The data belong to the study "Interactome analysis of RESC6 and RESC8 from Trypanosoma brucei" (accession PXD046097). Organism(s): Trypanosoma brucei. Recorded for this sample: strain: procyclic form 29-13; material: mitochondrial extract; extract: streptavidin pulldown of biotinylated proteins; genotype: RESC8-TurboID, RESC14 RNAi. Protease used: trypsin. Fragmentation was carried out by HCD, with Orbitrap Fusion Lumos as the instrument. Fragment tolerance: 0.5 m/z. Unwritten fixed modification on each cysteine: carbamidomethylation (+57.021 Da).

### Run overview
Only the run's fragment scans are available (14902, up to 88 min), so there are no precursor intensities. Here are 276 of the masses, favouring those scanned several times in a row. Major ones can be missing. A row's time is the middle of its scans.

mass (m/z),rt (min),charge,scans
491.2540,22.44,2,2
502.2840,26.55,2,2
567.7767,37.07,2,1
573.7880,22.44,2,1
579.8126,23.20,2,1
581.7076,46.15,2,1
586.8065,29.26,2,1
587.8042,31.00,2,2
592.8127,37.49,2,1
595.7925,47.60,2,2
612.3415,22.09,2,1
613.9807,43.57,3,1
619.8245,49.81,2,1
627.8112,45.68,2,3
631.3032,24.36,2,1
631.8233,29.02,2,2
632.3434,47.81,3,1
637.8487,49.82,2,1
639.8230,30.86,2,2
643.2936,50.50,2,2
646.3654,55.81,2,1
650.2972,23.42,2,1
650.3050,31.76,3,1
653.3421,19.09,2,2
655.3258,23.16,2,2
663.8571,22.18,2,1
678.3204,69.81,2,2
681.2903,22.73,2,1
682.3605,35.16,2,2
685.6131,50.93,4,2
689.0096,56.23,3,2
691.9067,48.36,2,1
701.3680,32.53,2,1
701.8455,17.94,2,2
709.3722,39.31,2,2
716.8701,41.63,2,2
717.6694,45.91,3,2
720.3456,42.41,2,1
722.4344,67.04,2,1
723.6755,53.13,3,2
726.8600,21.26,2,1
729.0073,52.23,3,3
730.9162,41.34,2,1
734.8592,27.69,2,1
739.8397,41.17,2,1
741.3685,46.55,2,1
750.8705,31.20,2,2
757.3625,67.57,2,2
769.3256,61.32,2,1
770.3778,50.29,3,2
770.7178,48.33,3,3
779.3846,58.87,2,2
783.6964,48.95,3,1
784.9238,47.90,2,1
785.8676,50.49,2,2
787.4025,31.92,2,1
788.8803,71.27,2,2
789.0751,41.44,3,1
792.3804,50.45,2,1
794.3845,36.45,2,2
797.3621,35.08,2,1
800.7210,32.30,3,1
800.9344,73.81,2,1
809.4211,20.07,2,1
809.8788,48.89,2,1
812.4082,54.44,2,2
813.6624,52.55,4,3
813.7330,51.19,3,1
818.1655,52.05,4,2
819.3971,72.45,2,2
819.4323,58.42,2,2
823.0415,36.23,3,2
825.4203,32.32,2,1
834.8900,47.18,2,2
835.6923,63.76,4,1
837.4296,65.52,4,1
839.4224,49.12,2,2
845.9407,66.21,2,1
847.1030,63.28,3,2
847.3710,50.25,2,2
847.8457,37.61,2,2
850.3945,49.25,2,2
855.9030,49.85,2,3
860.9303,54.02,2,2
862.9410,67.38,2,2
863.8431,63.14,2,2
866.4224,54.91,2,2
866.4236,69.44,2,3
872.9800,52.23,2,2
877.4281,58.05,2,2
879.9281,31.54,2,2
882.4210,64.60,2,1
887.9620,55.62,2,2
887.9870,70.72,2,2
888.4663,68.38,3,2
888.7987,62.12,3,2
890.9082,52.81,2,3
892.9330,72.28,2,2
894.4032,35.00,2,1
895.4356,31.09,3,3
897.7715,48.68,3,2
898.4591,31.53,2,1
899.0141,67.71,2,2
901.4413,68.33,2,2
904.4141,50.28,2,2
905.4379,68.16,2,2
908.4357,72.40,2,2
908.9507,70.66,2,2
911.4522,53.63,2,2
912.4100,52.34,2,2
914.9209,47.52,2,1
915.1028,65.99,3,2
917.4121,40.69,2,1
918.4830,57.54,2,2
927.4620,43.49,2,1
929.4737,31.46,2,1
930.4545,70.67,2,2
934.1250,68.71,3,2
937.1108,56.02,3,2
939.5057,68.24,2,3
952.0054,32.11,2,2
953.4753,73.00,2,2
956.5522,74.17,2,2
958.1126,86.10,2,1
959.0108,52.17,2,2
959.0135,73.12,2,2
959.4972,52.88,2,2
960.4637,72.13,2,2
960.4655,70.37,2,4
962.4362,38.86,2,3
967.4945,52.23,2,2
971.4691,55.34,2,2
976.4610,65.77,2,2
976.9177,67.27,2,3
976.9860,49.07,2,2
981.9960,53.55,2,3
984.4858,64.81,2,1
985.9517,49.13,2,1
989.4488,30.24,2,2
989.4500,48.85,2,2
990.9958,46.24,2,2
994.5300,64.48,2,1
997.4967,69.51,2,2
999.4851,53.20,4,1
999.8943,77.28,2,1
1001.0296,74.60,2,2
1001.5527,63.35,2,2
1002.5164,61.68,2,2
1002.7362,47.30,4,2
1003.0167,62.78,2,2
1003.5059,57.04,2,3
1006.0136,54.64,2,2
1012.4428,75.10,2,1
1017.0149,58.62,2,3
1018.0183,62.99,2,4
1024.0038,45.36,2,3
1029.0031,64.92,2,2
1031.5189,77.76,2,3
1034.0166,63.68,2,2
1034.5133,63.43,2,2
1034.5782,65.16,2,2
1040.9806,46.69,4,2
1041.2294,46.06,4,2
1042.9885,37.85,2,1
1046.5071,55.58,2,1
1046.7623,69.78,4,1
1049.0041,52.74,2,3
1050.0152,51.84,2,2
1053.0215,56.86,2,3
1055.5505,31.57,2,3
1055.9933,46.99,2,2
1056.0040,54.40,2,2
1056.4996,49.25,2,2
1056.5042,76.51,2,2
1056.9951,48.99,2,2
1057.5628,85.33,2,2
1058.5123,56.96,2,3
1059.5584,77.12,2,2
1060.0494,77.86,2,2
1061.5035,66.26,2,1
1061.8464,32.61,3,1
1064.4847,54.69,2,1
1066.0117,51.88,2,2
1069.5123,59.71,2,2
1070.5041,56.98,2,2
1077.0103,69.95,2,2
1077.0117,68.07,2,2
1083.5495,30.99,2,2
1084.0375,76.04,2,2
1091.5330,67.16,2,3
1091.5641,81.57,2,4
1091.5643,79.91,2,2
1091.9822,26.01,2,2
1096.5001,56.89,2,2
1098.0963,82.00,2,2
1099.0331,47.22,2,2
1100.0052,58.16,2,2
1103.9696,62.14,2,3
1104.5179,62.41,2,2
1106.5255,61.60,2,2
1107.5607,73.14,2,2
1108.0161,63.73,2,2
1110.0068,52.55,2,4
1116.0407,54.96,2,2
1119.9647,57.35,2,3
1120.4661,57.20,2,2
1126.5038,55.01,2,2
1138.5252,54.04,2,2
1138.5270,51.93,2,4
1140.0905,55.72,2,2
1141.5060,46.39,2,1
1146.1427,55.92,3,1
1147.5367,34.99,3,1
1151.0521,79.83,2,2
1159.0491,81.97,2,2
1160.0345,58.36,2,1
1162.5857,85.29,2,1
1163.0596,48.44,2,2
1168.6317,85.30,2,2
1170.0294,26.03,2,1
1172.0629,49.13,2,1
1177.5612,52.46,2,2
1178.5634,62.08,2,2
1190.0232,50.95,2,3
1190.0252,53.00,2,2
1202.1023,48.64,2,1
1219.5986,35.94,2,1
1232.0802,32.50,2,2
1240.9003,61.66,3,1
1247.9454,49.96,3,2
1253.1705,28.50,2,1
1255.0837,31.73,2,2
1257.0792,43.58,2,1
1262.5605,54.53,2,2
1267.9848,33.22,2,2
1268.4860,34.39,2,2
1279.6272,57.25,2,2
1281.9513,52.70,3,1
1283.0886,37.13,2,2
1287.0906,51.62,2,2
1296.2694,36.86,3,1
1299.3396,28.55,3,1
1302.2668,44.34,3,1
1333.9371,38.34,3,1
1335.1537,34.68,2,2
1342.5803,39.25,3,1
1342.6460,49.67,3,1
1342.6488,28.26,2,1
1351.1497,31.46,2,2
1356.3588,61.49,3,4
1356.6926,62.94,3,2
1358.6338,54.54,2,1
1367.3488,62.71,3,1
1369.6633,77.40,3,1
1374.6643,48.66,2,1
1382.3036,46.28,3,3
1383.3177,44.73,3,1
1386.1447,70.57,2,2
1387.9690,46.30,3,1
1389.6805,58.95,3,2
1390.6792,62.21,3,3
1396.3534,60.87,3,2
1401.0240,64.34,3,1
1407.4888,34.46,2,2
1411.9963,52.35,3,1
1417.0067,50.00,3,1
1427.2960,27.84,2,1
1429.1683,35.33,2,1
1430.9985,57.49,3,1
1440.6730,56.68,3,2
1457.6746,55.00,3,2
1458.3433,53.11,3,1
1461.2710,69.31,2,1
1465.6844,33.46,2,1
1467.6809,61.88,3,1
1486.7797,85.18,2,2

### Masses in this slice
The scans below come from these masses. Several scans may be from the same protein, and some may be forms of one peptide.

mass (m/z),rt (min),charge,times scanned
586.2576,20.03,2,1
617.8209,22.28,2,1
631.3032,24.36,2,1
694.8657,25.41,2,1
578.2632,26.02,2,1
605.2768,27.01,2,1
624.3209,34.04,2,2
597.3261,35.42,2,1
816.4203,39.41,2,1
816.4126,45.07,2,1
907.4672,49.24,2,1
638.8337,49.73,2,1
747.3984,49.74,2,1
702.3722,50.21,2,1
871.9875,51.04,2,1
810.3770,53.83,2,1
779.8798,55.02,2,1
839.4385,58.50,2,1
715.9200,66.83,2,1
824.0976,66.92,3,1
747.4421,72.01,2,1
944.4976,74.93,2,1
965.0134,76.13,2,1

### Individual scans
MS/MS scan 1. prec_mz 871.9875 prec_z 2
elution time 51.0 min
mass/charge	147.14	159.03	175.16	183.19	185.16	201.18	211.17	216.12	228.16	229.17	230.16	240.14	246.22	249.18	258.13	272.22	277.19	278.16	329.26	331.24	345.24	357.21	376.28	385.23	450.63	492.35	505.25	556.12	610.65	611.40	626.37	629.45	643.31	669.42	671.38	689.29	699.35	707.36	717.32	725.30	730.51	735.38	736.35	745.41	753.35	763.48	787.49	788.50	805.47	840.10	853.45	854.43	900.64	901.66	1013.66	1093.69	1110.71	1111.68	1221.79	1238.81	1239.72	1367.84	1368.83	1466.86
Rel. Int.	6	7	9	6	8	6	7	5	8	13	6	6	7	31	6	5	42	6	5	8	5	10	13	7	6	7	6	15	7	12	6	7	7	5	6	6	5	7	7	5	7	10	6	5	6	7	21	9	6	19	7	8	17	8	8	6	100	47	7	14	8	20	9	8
Fragment ions:
  175.16 y1 +R
  246.22 y2 +A
  345.24 y3 +V
  492.35 y4 +F
  629.45 y5 +H
  787.49 y7 +GT
  900.64 y8 +L
  1110.71 y10 +PI
  556.12 y10^2+
  1238.81 y11 +Q
  1367.84 y12 +E
  1466.86 y13 +V
  277.19 b2 +YL
  376.28 b3 +V
  505.25 b4 +E
  228.16 y2-H2O
  229.17 y2-NH3
  611.40 y5-H2O
  1093.69 y10-NH3
  1221.79 y11-NH3
  249.18 a2
  788.50 y7 iso1
  901.66 y8 iso1
  1111.68 y10 iso1
  1239.72 y11 iso1
  1368.83 y12 iso1
Interpretation: YLVEQPILGTHFVAR (0.99)
Protein: REH2 DRSM domain-containing protein (Tb03.26J7.370, Q580M1)

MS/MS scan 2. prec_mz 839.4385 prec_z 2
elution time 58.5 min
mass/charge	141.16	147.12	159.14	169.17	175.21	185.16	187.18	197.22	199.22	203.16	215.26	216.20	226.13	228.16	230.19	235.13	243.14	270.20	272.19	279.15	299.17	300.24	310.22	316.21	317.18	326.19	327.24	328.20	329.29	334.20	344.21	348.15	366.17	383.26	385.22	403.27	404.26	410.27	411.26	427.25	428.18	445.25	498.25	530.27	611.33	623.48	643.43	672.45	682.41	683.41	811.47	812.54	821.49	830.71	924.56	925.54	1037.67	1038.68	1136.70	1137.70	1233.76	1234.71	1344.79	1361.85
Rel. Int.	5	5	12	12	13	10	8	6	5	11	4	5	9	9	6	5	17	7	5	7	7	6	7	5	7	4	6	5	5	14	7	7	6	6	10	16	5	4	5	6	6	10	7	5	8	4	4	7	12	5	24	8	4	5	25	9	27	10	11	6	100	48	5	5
Fragment ions:
  498.25 y3 +CYR
  611.33 y4 +L
  682.41 y5 +A
  811.47 y6 +E
  924.56 y7 +I
  1037.67 y8 +L
  1136.70 y9 +V
  1233.76 y10 +P
  1361.85 y11 +Q
  203.16 b2 +TT
  317.18 b3 +N
  445.25 b4 +Q
  1344.79 y11-NH3
  185.16 b2-H2O
  299.17 b3-H2O
  427.25 b4-H2O
  428.18 b4-NH3
  623.48 b6-H2O
  175.21 y1 or a2
  683.41 y5 iso1
  812.54 y6 iso1
  925.54 y7 iso1
  1038.68 y8 iso1
  1137.70 y9 iso1
  1234.71 y10 iso1
Interpretation: TTNQPVLIEALCYR (0.99)
Protein: 2-oxoisovalerate dehydrogenase subunit alpha (Tb10.70.7550, Q38CH4)

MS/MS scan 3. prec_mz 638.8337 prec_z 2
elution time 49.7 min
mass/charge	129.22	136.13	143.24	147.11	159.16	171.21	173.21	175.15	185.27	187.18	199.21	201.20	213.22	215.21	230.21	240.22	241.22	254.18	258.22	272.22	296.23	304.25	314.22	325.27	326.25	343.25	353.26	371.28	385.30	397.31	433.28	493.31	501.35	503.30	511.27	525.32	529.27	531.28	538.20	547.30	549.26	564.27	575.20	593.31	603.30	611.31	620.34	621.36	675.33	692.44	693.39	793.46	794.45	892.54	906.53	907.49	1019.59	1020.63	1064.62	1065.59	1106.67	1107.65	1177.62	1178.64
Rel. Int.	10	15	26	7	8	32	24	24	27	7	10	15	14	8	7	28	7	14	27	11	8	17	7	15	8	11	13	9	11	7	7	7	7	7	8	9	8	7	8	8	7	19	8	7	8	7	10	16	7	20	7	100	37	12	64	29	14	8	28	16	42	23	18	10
Fragment ions:
  175.15 y1 +R
  304.25 y2 +E
  433.28 y3 +E
  564.27 y4 +M
  692.44 y5 +Q
  793.46 y6 +T
  397.31 y6^2+
  906.53 y7 +L
  1019.59 y8 +L
  1106.67 y9 +S
  1177.62 y10 +A
  171.21 b2 +VA
  258.22 b3 +S
  371.28 b4 +L
  547.30 y4-NH3
  675.33 y5-NH3
  501.35 y8-H2O^2+
  240.22 b3-H2O
  353.26 b4-H2O
  143.24 a2
  230.21 a3
  343.25 a4
  693.39 y5 iso1
  794.45 y6 iso1
  907.49 y7 iso1
  1020.63 y8 iso1
  1107.65 y9 iso1
  1178.64 y10 iso1
Interpretation: VASLLTQMEER (0.99)
Protein: Pentacotripeptide-repeat region of PRORP domain-containing protein (Tb09.211.3720, Q38DD7)

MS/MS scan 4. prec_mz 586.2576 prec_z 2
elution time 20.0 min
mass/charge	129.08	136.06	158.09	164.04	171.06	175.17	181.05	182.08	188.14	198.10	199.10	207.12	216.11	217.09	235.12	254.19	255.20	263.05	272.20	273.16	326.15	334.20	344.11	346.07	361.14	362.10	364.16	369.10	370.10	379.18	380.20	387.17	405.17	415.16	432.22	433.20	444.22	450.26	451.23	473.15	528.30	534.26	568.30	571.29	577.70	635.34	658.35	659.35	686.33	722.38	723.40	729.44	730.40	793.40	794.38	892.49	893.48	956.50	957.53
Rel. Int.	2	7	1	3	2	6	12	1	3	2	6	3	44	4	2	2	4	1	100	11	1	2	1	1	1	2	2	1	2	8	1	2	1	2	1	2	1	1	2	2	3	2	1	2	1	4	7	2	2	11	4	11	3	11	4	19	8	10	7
Fragment ions:
  175.17 y1 +R
  272.20 y2 +P
  635.34 y5 +TM(+15.99)D
  722.38 y6 +S
  793.40 y7 +A
  956.50 y8 +Y
  216.11 b2 +SQ
  379.18 b3 +Y
  255.20 y2-NH3
  199.10 b2-NH3
  362.10 b3-NH3
  433.20 b4-NH3
  188.14 a2
  136.06 immonium Y
  380.20 b3 iso1
  723.40 y6 iso1
  794.38 y7 iso1
  957.53 y8 iso1
Interpretation: SQYASTM(+15.99)DPR (0.99)
Protein: Cytochrome c oxidase subunit V, putative (Tb09.160.1820, Q38FK9)

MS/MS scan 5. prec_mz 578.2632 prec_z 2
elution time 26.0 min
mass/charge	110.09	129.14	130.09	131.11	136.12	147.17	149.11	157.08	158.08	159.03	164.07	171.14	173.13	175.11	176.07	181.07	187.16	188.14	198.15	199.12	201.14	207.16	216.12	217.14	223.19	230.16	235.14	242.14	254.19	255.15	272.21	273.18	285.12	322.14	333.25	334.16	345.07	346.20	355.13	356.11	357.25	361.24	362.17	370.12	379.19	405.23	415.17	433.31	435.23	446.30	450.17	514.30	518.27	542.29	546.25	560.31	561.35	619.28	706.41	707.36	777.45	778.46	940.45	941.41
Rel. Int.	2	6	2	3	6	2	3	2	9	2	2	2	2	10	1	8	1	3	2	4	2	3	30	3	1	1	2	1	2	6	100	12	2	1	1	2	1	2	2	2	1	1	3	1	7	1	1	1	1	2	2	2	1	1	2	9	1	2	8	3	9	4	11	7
Relative to scan 4, the neutral mass is about 15.99 Da lighter. Recurring here: that scan's b2, b3, y1 and y2. Shifted by that mass: scan 4's y5 to 619.28, y6 to 706.41, y7 to 777.45, y8 to 940.45.
Fragment ions:
  175.11 y1 +R
  272.21 y2 +P
  619.28 y5 +TMD
  706.41 y6 +S
  777.45 y7 +A
  940.45 y8 +Y
  216.12 b2 +SQ
  379.19 b3 +Y
  158.08 y1-NH3
  254.19 y2-H2O
  255.15 y2-NH3
  199.12 b2-NH3
  362.17 b3-NH3
  188.14 a2
  136.12 immonium Y
  707.36 y6 iso1
  778.46 y7 iso1
  941.41 y8 iso1
Interpretation: SQYASTMDPR (0.99)
Protein: Cytochrome c oxidase subunit V, putative (Tb09.160.1820, Q38FK9)

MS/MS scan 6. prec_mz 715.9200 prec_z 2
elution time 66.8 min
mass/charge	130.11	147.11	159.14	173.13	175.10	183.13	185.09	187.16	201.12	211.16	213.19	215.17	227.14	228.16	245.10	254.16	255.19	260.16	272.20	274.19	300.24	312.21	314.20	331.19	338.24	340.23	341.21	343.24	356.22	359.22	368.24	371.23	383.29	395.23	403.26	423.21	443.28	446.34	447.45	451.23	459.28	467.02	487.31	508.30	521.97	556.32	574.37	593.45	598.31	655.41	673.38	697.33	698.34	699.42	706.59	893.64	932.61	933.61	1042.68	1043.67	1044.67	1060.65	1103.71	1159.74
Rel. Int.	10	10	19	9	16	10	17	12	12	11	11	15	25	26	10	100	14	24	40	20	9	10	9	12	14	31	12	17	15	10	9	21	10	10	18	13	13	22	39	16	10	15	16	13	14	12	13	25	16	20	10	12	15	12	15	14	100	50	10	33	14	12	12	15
Fragment ions:
  147.11 y1 +K
  260.16 y2 +L
  359.22 y3 +V
  446.34 y4 +S
  593.45 y5 +F
  706.59 y6 +I
  932.61 y8 +PE
  467.02 y8^2+
  1060.65 y9 +Q
  1159.74 y10 +V
  159.14 b2 +AS
  272.20 b3 +I
  371.23 b4 +V
  130.11 y1-NH3
  1042.68 y9-H2O
  1043.67 y9-NH3
  254.16 b3-H2O
  343.24 a4
  933.61 y8 iso1
  1044.67 y9-NH3 iso1
Interpretation: ASIVQPEIFSVLK (0.99)
Protein: Uncharacterized protein (Tb06.5F5.20, Q583S1)

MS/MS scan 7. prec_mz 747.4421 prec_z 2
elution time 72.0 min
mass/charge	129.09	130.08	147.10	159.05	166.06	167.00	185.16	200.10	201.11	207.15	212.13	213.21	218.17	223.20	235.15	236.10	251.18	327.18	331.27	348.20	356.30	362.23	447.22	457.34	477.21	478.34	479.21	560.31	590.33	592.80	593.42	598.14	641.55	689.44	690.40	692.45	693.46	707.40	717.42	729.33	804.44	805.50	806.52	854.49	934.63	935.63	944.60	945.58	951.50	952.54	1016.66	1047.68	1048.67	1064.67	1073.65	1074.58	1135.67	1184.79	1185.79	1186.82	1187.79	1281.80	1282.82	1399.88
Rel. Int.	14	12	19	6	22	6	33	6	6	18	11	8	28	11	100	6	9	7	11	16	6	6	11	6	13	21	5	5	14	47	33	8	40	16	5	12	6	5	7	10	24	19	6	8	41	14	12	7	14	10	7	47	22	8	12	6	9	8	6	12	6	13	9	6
Fragment ions:
  147.10 y1 +K
  218.17 y2 +A
  331.27 y3 +L
  478.34 y4 +F
  593.42 y5 +D
  692.45 y6 +V
  805.50 y7 +L
  934.63 y8 +E
  1047.68 y9 +I
  1184.79 y10 +H
  592.80 y10^2+
  1281.80 y11 +P
  641.55 y11^2+
  213.21 b2 +VI
  447.22 b4 +PH
  560.31 b5 +I
  689.44 b6 +E
  1016.66 b9 +LVD
  129.09 y1-H2O
  200.10 y2-H2O
  201.11 y2-NH3
  185.16 a2
  1135.67 a10
  479.21 y4 iso1
  690.40 b6 iso1
  693.46 y6 iso1
  806.52 y7 iso1
  935.63 y8 iso1
  1048.67 y9 iso1
  1185.79 y10 iso1
  1282.82 y11 iso1
Interpretation: VIPHIELVDFLAK (0.99)
Protein: Cytochrome c oxidase subunit V, putative (Tb09.160.1820, Q38FK9)

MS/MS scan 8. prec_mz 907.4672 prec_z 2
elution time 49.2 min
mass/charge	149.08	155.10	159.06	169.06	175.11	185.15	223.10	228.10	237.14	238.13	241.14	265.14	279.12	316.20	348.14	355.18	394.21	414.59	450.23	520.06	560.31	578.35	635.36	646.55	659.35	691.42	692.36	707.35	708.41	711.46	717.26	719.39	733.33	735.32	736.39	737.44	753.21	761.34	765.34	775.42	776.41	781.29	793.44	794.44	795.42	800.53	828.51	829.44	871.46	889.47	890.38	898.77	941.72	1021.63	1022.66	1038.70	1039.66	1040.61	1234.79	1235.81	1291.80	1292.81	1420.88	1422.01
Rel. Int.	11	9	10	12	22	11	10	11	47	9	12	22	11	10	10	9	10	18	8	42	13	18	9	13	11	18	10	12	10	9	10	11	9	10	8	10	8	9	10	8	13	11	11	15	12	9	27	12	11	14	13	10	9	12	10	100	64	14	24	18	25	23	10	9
Fragment ions:
  175.11 y1 +R
  450.23 y3 +QF
  578.35 y4 +Q
  691.42 y5 +L
  828.51 y6 +H
  941.72 y7 +I
  1038.70 y8 +P
  520.06 y8^2+
  1234.79 y10 +PV
  1291.80 y11 +G
  646.55 y11^2+
  1420.88 y12 +E
  775.42 y13^2+ +E
  265.14 b2 +TY
  394.21 b3 +E
  776.41 b7
  560.31 y4-H2O
  1021.63 y8-NH3
  659.35 b6-H2O
  237.14 a2
  898.77 p-H2O^2+
  692.36 y5 iso1
  829.44 y6 iso1
  1039.66 y8 iso1
  1235.81 y10 iso1
  1292.81 y11 iso1
  1422.01 y12 iso1
Interpretation: TYEEGPVPIHLQQFR (0.99)
Protein: Uncharacterized protein (Tb06.4M18.770, Q584S1)

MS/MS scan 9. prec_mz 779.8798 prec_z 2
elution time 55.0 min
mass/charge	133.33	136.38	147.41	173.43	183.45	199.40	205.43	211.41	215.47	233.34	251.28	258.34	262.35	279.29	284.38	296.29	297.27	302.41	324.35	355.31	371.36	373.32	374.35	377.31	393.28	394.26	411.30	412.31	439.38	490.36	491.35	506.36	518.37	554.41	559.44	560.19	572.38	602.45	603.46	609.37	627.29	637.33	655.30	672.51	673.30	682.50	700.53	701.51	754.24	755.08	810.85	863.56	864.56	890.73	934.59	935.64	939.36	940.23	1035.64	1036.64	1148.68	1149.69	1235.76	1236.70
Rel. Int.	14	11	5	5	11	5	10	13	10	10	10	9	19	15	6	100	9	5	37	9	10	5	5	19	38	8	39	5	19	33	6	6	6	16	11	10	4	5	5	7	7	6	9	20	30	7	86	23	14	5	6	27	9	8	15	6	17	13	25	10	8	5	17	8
Fragment ions:
  147.41 y1 +K
  262.35 y2 +D
  377.31 y3 +D
  490.36 y4 +L
  603.46 y5 +I
  700.53 y6 +P
  863.56 y7 +Y
  934.59 y8 +A
  1035.64 y9 +T
  518.37 y9^2+
  1148.68 y10 +L
  1235.76 y11 +S
  324.35 b2 +CY
  411.30 b3 +S
  682.50 y6-H2O
  393.28 b3-H2O
  506.36 b4-H2O
  296.29 a2
  394.26 b3-H2O iso1
  412.31 b3 iso1
  491.35 y4 iso1
  701.51 y6 iso1
  864.56 y7 iso1
  935.64 y8 iso1
  1036.64 y9 iso1
  1149.69 y10 iso1
  1236.70 y11 iso1
Interpretation: CYSLTAYPILDDK (0.99)
Protein: Cytochrome c oxidase subunit V, putative (Tb09.160.1820, Q38FK9)

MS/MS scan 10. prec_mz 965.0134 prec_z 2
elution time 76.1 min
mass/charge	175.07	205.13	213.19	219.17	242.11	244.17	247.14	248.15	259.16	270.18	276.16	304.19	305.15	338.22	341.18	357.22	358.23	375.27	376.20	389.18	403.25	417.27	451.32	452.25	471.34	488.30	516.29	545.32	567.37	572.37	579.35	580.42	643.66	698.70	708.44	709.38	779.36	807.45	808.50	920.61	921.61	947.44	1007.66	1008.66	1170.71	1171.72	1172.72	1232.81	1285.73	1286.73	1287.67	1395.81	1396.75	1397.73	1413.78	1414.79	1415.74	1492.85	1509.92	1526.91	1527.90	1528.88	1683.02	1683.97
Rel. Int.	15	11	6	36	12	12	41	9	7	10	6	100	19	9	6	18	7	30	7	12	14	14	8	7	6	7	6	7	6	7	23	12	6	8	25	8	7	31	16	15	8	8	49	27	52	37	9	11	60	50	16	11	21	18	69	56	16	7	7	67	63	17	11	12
Fragment ions:
  175.07 y1 +R
  338.22 y2 +Y
  451.32 y3 +L
  579.35 y4 +Q
  708.44 y5 +E
  807.45 y6 +V
  920.61 y7 +I
  1007.66 y8 +S
  1170.71 y9 +Y
  1285.73 y10 +D
  643.66 y10^2+
  1413.78 y11 +Q
  1526.91 y12 +L
  1683.02 y14 +GV
  247.14 b2 +VF
  304.19 b3 +G
  403.25 b4 +V
  516.29 b5 +L
  1395.81 y11-H2O
  1396.75 y11-NH3
  1509.92 y12-NH3
  219.17 a2
  276.16 a3
  375.27 a4
  488.30 a5
  709.38 y5 iso1
  808.50 y6 iso1
  921.61 y7 iso1
  1008.66 y8 iso1
  1171.72 y9 iso1
  1286.73 y10 iso1
  1397.73 y11-NH3 iso1
  1414.79 y11 iso1
  1527.90 y12 iso1
  1683.97 y14 iso1
Interpretation: VFGVLQDYSIVEQLYR (0.99)
Protein: Pentacotripeptide-repeat region of PRORP domain-containing protein (Tb09.211.3720, Q38DD7)

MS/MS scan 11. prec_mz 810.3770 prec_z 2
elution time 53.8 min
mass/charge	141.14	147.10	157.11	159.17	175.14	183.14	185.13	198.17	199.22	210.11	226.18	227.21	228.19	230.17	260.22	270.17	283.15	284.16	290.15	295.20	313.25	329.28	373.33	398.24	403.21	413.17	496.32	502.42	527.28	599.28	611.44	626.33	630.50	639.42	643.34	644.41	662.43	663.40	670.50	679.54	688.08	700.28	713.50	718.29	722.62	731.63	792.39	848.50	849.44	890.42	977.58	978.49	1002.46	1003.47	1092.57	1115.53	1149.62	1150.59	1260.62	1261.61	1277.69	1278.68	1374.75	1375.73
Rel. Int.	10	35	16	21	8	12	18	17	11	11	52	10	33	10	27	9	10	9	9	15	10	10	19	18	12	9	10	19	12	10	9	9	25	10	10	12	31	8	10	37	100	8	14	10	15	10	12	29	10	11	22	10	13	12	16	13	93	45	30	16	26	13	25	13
Fragment ions:
  147.10 y1 +K
  260.22 y2 +L
  373.33 y3 +L
  502.42 y4 +E
  662.43 y5 +C
  848.50 y6 +W
  977.58 y7 +E
  1092.57 y8 +D
  1149.62 y9 +G
  1277.69 y10 +Q
  639.42 y10^2+
  1374.75 y11 +P
  688.08 y11^2+
  731.63 y12^2+ +S
  643.34 b7
  644.41 y5-H2O
  1260.62 y10-NH3
  141.14 b2-H2O
  228.19 b3-H2O
  626.33 b7-NH3
  663.40 y5 iso1
  849.44 y6 iso1
  978.49 y7 iso1
  1150.59 y9 iso1
  1261.61 y10-NH3 iso1
  1278.68 y10 iso1
  1375.73 y11 iso1
Interpretation: ASSPQGDEWCELLK (0.99)
Protein: Uncharacterized protein (Tb10.6k15.1120, Q38A46)

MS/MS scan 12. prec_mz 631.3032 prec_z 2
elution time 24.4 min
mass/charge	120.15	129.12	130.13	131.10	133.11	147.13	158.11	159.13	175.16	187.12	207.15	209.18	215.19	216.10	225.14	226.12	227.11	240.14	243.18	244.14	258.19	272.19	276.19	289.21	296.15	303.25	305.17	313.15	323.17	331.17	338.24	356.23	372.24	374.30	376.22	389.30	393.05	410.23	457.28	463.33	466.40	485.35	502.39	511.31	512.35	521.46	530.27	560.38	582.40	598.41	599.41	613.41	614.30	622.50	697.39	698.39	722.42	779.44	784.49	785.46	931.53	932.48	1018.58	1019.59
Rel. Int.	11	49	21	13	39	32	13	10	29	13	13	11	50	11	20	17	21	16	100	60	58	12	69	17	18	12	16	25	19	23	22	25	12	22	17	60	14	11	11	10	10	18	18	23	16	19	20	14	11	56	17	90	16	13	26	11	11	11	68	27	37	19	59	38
Fragment ions:
  175.16 y1 +R
  303.25 y2 +Q
  374.30 y3 +A
  511.31 y4 +H
  598.41 y5 +S
  697.39 y6 +V
  784.49 y7 +S
  931.53 y8 +F
  466.40 y8^2+
  1018.58 y9 +S
  331.17 b3 +DQS
  158.11 y1-NH3
  356.23 y3-H2O
  227.11 b2-NH3
  313.15 b3-H2O
  622.50 p-H2O^2+
  120.15 immonium F
  599.41 y5 iso1
  698.39 y6 iso1
  785.46 y7 iso1
  932.48 y8 iso1
  1019.59 y9 iso1
Interpretation: DQSFSVSHAQR (0.99)
Protein: Archaic translocase outer mitochondrial membrane 40 (Tb09.211.1240, Q38E31)

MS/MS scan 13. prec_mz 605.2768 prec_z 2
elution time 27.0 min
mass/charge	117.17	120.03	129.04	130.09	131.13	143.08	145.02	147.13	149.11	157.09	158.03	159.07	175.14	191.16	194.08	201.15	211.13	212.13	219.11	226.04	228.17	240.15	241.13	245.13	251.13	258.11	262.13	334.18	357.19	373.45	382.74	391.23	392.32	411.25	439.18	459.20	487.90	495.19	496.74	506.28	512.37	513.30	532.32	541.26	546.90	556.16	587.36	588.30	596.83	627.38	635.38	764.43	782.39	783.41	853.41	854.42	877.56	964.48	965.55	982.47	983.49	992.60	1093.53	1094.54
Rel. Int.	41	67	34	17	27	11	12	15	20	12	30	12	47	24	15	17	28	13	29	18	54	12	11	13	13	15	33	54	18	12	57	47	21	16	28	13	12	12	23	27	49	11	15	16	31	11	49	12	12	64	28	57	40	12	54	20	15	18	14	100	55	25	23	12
Fragment ions:
  175.14 y1 +R
  262.13 y2 +S
  391.23 y3 +E
  506.28 y4 +D
  635.38 y5 +E
  782.39 y6 +F
  853.41 y7 +A
  982.47 y8 +E
  228.17 b2 +VQ
  357.19 b3 +E
  157.09 y1-H2O
  245.13 y2-NH3
  964.48 y8-H2O
  211.13 b2-NH3
  411.25 b4-NH3
  120.03 immonium F
  783.41 y6 iso1
  854.42 y7 iso1
  983.49 y8 iso1
Interpretation: VQEAFEDESR (0.99)
Protein: EF-hand domain-containing protein (Tb03.28C22.730, Q57WB3)

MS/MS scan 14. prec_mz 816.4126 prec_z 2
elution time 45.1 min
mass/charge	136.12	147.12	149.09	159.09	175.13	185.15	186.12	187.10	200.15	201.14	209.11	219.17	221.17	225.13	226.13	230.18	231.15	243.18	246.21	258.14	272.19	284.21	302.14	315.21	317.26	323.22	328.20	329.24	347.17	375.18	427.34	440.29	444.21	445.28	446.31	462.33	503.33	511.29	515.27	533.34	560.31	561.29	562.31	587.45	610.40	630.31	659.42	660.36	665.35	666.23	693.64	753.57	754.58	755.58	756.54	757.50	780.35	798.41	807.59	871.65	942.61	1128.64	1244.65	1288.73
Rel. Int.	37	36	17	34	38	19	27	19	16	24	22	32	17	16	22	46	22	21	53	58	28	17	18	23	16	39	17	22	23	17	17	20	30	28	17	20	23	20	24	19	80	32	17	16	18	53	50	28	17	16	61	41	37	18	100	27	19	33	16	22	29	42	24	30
Fragment ions:
  147.12 y1 +K
  246.21 y2 +V
  317.26 y3 +A
  445.28 y4 +Q
  659.42 y6 +TI
  756.54 y7 +P
  871.65 y8 +D
  942.61 y9 +A
  1128.64 y11 +GE
  1288.73 y12 +C
  693.64 y13^2+ +P
  427.34 y4-H2O
  219.17 a2
  533.34 a5
  807.59 p-H2O^2+
  660.36 y6 iso1
  757.50 y7 iso1
Interpretation: VFPCGEADPTIQAVK (0.99)
Protein: Phytoene synthase (Tb11.01.1660, Q383T9)

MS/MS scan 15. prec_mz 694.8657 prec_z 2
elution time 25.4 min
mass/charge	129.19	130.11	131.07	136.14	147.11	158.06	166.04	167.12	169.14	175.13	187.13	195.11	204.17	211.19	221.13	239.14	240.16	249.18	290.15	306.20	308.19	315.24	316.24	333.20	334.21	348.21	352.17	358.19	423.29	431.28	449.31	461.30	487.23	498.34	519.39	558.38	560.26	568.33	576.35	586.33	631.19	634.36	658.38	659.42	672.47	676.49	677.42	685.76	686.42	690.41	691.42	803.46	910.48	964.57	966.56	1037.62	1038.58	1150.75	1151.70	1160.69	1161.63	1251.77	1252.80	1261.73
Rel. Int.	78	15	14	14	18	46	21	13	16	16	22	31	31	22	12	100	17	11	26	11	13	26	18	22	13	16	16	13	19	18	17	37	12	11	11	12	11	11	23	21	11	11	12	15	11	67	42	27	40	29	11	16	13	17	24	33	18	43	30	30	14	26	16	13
Fragment ions:
  147.11 y1 +K
  204.17 y2 +G
  333.20 y3 +E
  461.30 y4 +K
  576.35 y5 +D
  690.41 y6 +N
  803.46 y7 +I
  966.56 y8 +Y
  1037.62 y9 +A
  519.39 y9^2+
  1150.75 y10 +L
  1251.77 y11 +T
  239.14 b2 +HT
  352.17 b3 +L
  423.29 b4 +A
  586.33 b5 +Y
  129.19 y1-H2O
  187.13 y2-NH3
  315.24 y3-H2O
  221.13 b2-H2O
  568.33 b5-H2O
  910.48 b8-H2O
  211.19 a2
  558.38 a5
  685.76 p-H2O^2+
  136.14 immonium Y
  691.42 y6 iso1
  1151.70 y10 iso1
  1252.80 y11 iso1
Interpretation: HTLAYINDKEGK (0.99)
Protein: Succinate dehydrogenase [ubiquinone] flavoprotein subunit, mitochondrial (Tb08.30K1.380, Q57TV5)

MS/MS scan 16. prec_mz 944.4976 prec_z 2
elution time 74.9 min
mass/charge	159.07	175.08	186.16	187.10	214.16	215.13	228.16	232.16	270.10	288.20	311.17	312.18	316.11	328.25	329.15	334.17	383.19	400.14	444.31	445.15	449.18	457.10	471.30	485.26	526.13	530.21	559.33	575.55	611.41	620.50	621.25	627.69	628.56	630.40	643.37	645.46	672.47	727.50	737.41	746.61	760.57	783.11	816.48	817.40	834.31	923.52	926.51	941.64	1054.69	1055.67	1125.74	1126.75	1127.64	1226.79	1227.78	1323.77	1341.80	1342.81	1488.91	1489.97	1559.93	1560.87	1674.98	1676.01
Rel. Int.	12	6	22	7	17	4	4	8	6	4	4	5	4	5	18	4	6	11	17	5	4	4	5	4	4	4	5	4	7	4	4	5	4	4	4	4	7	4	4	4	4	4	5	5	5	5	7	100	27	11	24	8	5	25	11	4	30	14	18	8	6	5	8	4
Fragment ions:
  175.08 y1 +R
  232.16 y2 +G
  444.31 y4 +LV
  559.33 y5 +D
  672.47 y6 +L
  941.64 y9 +PTA
  471.30 y9^2+
  1054.69 y10 +L
  1125.74 y11 +A
  1226.79 y12 +T
  1341.80 y13 +D
  1488.91 y14 +F
  1559.93 y15 +A
  1674.98 y16 +D
  214.16 b2 +NV
  329.15 b3 +D
  400.14 b4 +A
  834.31 b8
  923.52 y9-H2O
  1323.77 y13-H2O
  311.17 b3-H2O
  312.18 b3-NH3
  383.19 b4-NH3
  530.21 b5-NH3
  645.46 b6-NH3
  816.48 b8-H2O
  817.40 b8-NH3
  186.16 a2
  445.15 y4 iso1
  1055.67 y10 iso1
  1126.75 y11 iso1
  1227.78 y12 iso1
  1342.81 y13 iso1
  1489.97 y14 iso1
  1560.87 y15 iso1
  1676.01 y16 iso1
Interpretation: NVDAFDTALPTALDLVGR (0.99)
Protein: Uncharacterized protein (Tb11.01.8150, Q381E0)

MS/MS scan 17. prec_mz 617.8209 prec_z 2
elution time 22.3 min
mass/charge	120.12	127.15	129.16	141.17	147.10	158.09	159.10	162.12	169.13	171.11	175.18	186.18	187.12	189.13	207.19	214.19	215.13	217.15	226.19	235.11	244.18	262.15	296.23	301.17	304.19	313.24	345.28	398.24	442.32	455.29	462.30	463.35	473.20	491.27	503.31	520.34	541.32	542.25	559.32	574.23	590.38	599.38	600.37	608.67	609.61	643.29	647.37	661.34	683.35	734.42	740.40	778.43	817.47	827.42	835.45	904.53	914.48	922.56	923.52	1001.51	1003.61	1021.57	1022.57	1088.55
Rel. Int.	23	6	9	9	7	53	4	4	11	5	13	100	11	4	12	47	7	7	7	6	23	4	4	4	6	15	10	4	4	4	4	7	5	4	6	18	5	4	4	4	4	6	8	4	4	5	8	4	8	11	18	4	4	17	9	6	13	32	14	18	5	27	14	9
Fragment ions:
  147.10 y1 +K
  244.18 y2 +P
  345.28 y3 +T
  503.31 y5 +SA
  590.38 y6 +S
  647.37 y7 +G
  734.42 y8 +S
  835.45 y9 +T
  922.56 y10 +S
  1021.57 y11 +V
  214.19 b2 +NV
  313.24 b3 +V
  1088.55 b12
  129.16 y1-H2O
  226.19 y2-H2O
  398.24 y4-H2O
  817.47 y9-H2O
  904.53 y10-H2O
  1003.61 y11-H2O
  296.23 b3-NH3
  186.18 a2
  923.52 y10 iso1
  1022.57 y11 iso1
Interpretation: NVVSTSGSSATPK (0.99)
Protein: Phytoene synthase (Tb11.01.1660, Q383T9)

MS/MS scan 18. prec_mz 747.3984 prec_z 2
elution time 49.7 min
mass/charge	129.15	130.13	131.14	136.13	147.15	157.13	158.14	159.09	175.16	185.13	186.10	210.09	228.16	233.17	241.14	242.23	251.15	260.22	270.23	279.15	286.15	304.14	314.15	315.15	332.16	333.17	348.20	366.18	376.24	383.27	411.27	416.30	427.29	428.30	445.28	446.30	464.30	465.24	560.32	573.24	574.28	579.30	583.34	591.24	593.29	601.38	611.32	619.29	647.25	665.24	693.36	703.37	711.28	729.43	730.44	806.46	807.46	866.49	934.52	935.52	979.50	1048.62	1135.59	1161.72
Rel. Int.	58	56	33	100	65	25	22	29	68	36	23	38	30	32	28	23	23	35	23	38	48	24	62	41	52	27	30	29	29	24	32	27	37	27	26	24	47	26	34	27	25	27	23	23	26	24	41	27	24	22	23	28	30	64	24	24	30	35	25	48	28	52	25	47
Fragment ions:
  147.15 y1 +K
  260.22 y2 +I
  416.30 y4 +GV
  411.27 b4
  703.37 b6 +YE
  866.49 b7 +Y
  979.50 b8 +I
  1135.59 b10 +VG
  129.15 y1-H2O
  383.27 a4
  136.13 immonium Y
Interpretation: AAMHYEYIVGVIK (0.99)
Protein: REH2 DRSM domain-containing protein (Tb03.26J7.370, Q580M1)

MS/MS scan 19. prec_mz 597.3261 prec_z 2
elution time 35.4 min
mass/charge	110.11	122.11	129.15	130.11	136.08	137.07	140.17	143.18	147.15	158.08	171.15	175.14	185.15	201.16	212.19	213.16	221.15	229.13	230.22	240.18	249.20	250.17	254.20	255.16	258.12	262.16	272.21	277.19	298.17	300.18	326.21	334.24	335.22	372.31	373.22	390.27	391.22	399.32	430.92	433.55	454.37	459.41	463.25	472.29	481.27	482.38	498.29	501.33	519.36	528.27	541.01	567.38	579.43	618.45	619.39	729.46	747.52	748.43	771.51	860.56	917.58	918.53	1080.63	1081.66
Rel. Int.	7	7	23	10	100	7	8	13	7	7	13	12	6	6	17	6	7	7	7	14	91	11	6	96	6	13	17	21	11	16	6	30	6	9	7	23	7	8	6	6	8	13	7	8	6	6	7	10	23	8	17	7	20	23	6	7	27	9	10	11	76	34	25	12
Fragment ions:
  147.15 y1 +K
  262.16 y2 +D
  390.27 y3 +K
  519.36 y4 +E
  618.45 y5 +V
  747.52 y6 +E
  860.56 y7 +L
  430.92 y7^2+
  917.58 y8 +G
  459.41 y8^2+
  1080.63 y9 +Y
  541.01 y9^2+
  277.19 b2 +LY
  334.24 b3 +G
  129.15 y1-H2O
  372.31 y3-H2O
  501.33 y4-H2O
  729.46 y6-H2O
  249.20 a2
  136.08 immonium Y
  391.22 y3 iso1
  619.39 y5 iso1
  748.43 y6 iso1
  918.53 y8 iso1
  1081.66 y9 iso1
Interpretation: LYGLEVEKDK (0.99)
Protein: DUF3456 domain-containing protein (Tb11.02.2840, Q385Q0)

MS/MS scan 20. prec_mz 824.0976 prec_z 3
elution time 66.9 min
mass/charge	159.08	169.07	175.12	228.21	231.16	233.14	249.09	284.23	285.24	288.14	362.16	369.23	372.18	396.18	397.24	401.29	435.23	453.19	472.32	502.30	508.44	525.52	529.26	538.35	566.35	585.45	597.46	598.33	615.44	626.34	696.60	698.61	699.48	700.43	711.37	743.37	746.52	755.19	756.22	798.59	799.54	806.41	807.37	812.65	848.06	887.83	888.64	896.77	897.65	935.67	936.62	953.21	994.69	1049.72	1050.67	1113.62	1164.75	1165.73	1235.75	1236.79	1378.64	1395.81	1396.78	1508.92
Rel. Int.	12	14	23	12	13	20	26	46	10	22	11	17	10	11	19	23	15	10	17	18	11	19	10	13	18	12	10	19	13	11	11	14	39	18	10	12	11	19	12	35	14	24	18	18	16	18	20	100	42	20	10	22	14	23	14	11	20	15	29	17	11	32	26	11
Fragment ions:
  175.12 y1 +R
  288.14 y2 +L
  472.32 y4 +AL
  585.45 y5 +L
  699.48 y6 +N
  798.59 y7 +V
  935.67 y8 +H
  1049.72 y9 +N
  525.52 y9^2+
  1164.75 y10 +D
  1395.81 y12 +CA
  698.61 y12^2+
  1508.92 y13 +L
  755.19 y13^2+
  812.65 y14^2+ +D
  848.06 y15^2+ +A
  896.77 y16^2+ +P
  598.33 y16^3+
  953.21 y17^2+ +L
  566.35 b5
  711.37 b13^2+
  401.29 y3 or b4-H2O
  538.35 a5 or b10^2+
  1235.75 y11 or b11
  700.43 y6 iso1
  799.54 y7 iso1
  936.62 y8 iso1
  1050.67 y9 iso1
  1165.73 y10 iso1
  1396.78 y12 iso1
Interpretation: IGFTM(+15.99)LPADLCADNHVNLALLR (0.99)
Protein: Phytoene synthase (Tb11.01.1660, Q383T9)

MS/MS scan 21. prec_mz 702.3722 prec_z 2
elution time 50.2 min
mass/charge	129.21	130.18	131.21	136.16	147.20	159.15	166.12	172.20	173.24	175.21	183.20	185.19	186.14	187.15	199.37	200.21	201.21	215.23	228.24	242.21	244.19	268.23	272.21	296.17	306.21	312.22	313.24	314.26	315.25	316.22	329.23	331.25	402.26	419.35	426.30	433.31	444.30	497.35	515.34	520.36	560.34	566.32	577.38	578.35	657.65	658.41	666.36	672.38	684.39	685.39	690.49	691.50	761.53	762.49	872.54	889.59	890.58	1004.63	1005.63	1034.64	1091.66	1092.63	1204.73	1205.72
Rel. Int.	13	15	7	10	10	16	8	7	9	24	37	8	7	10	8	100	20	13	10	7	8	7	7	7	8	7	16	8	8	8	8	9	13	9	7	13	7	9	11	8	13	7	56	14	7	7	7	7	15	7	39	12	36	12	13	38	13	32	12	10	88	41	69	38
Fragment ions:
  175.21 y1 +R
  306.21 y2 +M
  419.35 y3 +L
  520.36 y4 +T
  577.38 y5 +G
  690.49 y6 +I
  761.53 y7 +A
  889.59 y8 +Q
  1004.63 y9 +D
  1091.66 y10 +S
  1204.73 y11 +L
  200.21 b2 +AQ
  313.24 b3 +L
  515.34 b5 +SD
  402.26 y3-NH3
  560.34 y5-NH3
  672.38 y6-H2O
  872.54 y8-NH3
  183.20 b2-NH3
  296.17 b3-NH3
  497.35 b5-H2O
  172.20 a2
  578.35 y5 iso1
  691.50 y6 iso1
  762.49 y7 iso1
  890.58 y8 iso1
  1005.63 y9 iso1
  1092.63 y10 iso1
  1205.72 y11 iso1
Interpretation: AQLSDQAIGTLMR (0.99)
Protein: Pentacotripeptide-repeat region of PRORP domain-containing protein (Tb09.211.3720, Q38DD7)

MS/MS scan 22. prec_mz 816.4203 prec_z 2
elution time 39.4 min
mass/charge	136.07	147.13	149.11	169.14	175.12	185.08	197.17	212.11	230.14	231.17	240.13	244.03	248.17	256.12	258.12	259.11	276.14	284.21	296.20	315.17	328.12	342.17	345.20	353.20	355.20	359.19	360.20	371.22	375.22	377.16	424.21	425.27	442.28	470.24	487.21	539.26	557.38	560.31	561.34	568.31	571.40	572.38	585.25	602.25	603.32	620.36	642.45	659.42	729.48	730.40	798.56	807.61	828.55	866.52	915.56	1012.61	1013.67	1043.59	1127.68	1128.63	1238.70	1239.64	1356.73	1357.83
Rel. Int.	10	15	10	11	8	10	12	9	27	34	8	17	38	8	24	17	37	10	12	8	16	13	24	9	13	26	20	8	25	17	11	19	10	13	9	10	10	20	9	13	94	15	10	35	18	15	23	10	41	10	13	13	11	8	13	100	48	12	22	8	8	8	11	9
Fragment ions:
  147.13 y1 +K
  375.22 y3 +VE
  571.40 y5 +PV
  642.45 y6 +A
  729.48 y7 +S
  828.55 y8 +V
  915.56 y9 +S
  1012.61 y10 +P
  1127.68 y11 +D
  377.16 b3 +QFT
  620.36 b5 +QD
  1238.70 y12-NH3
  258.12 b2-H2O
  359.19 b3-H2O
  487.21 b4-H2O
  602.25 b5-H2O
  1043.59 b10-H2O
  248.17 a2
  276.14 b2 or y2
  1356.73 y13 or b13
  807.61 p-H2O^2+
  572.38 y5 iso1
  730.40 y7 iso1
  1013.67 y10 iso1
  1128.63 y11 iso1
Interpretation: QFTQDPSVSAPVVEK (0.99)
Protein: Uncharacterized protein (Tb06.5F5.20, Q583S1)

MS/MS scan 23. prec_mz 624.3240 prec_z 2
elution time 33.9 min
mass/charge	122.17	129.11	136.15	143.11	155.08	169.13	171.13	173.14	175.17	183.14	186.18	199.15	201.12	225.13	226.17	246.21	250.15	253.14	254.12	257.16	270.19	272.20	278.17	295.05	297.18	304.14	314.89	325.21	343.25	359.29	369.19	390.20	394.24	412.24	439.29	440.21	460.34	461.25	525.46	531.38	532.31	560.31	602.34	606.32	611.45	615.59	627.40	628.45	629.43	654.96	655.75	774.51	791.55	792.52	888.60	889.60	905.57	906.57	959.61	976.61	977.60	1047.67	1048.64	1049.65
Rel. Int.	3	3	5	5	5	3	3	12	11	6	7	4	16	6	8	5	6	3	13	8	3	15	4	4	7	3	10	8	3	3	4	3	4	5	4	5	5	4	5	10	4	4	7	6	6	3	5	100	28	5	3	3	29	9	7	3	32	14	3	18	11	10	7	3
Fragment ions:
  175.17 y1 +R
  246.21 y2 +A
  359.29 y3 +L
  460.34 y4 +T
  531.38 y5 +A
  628.45 y6 +P
  314.89 y6^2+
  791.55 y7 +Y
  905.57 y8 +N
  976.61 y9 +A
  1047.67 y10 +A
  201.12 b2 +EA
  272.20 b3 +A
  343.25 b4 +A
  611.45 y6-NH3
  774.51 y7-NH3
  888.60 y8-NH3
  959.61 y9-NH3
  183.14 b2-H2O
  254.12 b3-H2O
  325.21 b4-H2O
  439.29 b5-H2O
  440.21 b5-NH3
  602.34 b6-H2O
  173.14 a2
  136.15 immonium Y
  532.31 y5 iso1
  629.43 y6 iso1
  792.52 y7 iso1
  906.57 y8 iso1
  977.60 y9 iso1
  1048.64 y10 iso1
Interpretation: EAAANYPATLAR (0.99)
Protein: Phytoene synthase (Tb11.01.1660, Q383T9)

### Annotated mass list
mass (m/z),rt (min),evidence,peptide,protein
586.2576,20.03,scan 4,SQYASTM(+15.99)DPR,"Cytochrome c oxidase subunit V, putative (Q38FK9)"
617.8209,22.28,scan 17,NVVSTSGSSATPK,Phytoene synthase (Q383T9)
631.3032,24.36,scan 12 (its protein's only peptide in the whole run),DQSFSVSHAQR,Archaic translocase outer mitochondrial membrane 40 (Q38E31) (rests on one peptide)
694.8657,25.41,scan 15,HTLAYINDKEGK,Tb08.30K1.380
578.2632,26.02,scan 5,SQYASTMDPR,"Cytochrome c oxidase subunit V, putative (Q38FK9)"
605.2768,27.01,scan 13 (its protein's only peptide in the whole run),VQEAFEDESR,Tb03.28C22.730 (rests on one peptide)
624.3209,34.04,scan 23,EAAANYPATLAR,Phytoene synthase (Q383T9)
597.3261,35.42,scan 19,LYGLEVEKDK,DUF3456 domain-containing protein (Q385Q0)
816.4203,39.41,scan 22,QFTQDPSVSAPVVEK,Tb06.5F5.20
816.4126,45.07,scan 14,VFPCGEADPTIQAVK,Phytoene synthase (Q383T9)
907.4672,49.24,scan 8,TYEEGPVPIHLQQFR,Tb06.4M18.770
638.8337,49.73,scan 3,VASLLTQMEER,Pentacotripeptide-repeat region of PRORP domain-containing protein (Q38DD7)
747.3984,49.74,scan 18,AAMHYEYIVGVIK,Tb03.26J7.370
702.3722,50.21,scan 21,AQLSDQAIGTLMR,Pentacotripeptide-repeat region of PRORP domain-containing protein (Q38DD7)
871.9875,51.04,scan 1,YLVEQPILGTHFVAR,Tb03.26J7.370
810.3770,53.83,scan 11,ASSPQGDEWCELLK,Uncharacterized protein (Q38A46)
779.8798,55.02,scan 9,CYSLTAYPILDDK,"Cytochrome c oxidase subunit V, putative (Q38FK9)"
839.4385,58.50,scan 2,TTNQPVLIEALCYR,2-oxoisovalerate dehydrogenase subunit alpha (Q38CH4)
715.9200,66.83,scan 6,ASIVQPEIFSVLK,Tb06.5F5.20
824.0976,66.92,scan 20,IGFTM(+15.99)LPADLCADNHVNLALLR,Phytoene synthase (Q383T9)
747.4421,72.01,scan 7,VIPHIELVDFLAK,"Cytochrome c oxidase subunit V, putative (Q38FK9)"
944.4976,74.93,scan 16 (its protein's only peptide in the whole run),NVDAFDTALPTALDLVGR,Uncharacterized protein (Q381E0) (rests on one peptide)
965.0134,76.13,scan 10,VFGVLQDYSIVEQLYR,Pentacotripeptide-repeat region of PRORP domain-containing protein (Q38DD7)

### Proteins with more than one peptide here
- Scans 1 and 18: 2 peptides of REH2 DRSM domain-containing protein (Tb03.26J7.370, Q580M1). These scans cover residues 1173-1187 and 1200-1212 of its 1809 residues.
- Scans 3, 10 and 21: 3 peptides of Pentacotripeptide-repeat region of PRORP domain-containing protein (Tb09.211.3720, Q38DD7). These scans cover residues 282-294, 487-502 and 947-957 of its 1022 residues.
- Scans 4, 5, 7 and 9: 3 peptides of Cytochrome c oxidase subunit V, putative (Tb09.160.1820, Q38FK9). These scans cover residues 47-56, 92-104 and 131-143 of its 196 residues.
- Scans 6 and 22: 2 peptides of Uncharacterized protein (Tb06.5F5.20, Q583S1). These scans cover residues 295-307 and 340-354 of its 439 residues.
- Scans 14, 17, 20 and 23: 4 peptides of Phytoene synthase (Tb11.01.1660, Q383T9). These scans cover residues 70-84, 102-114, 143-154 and 404-425 of its 553 residues.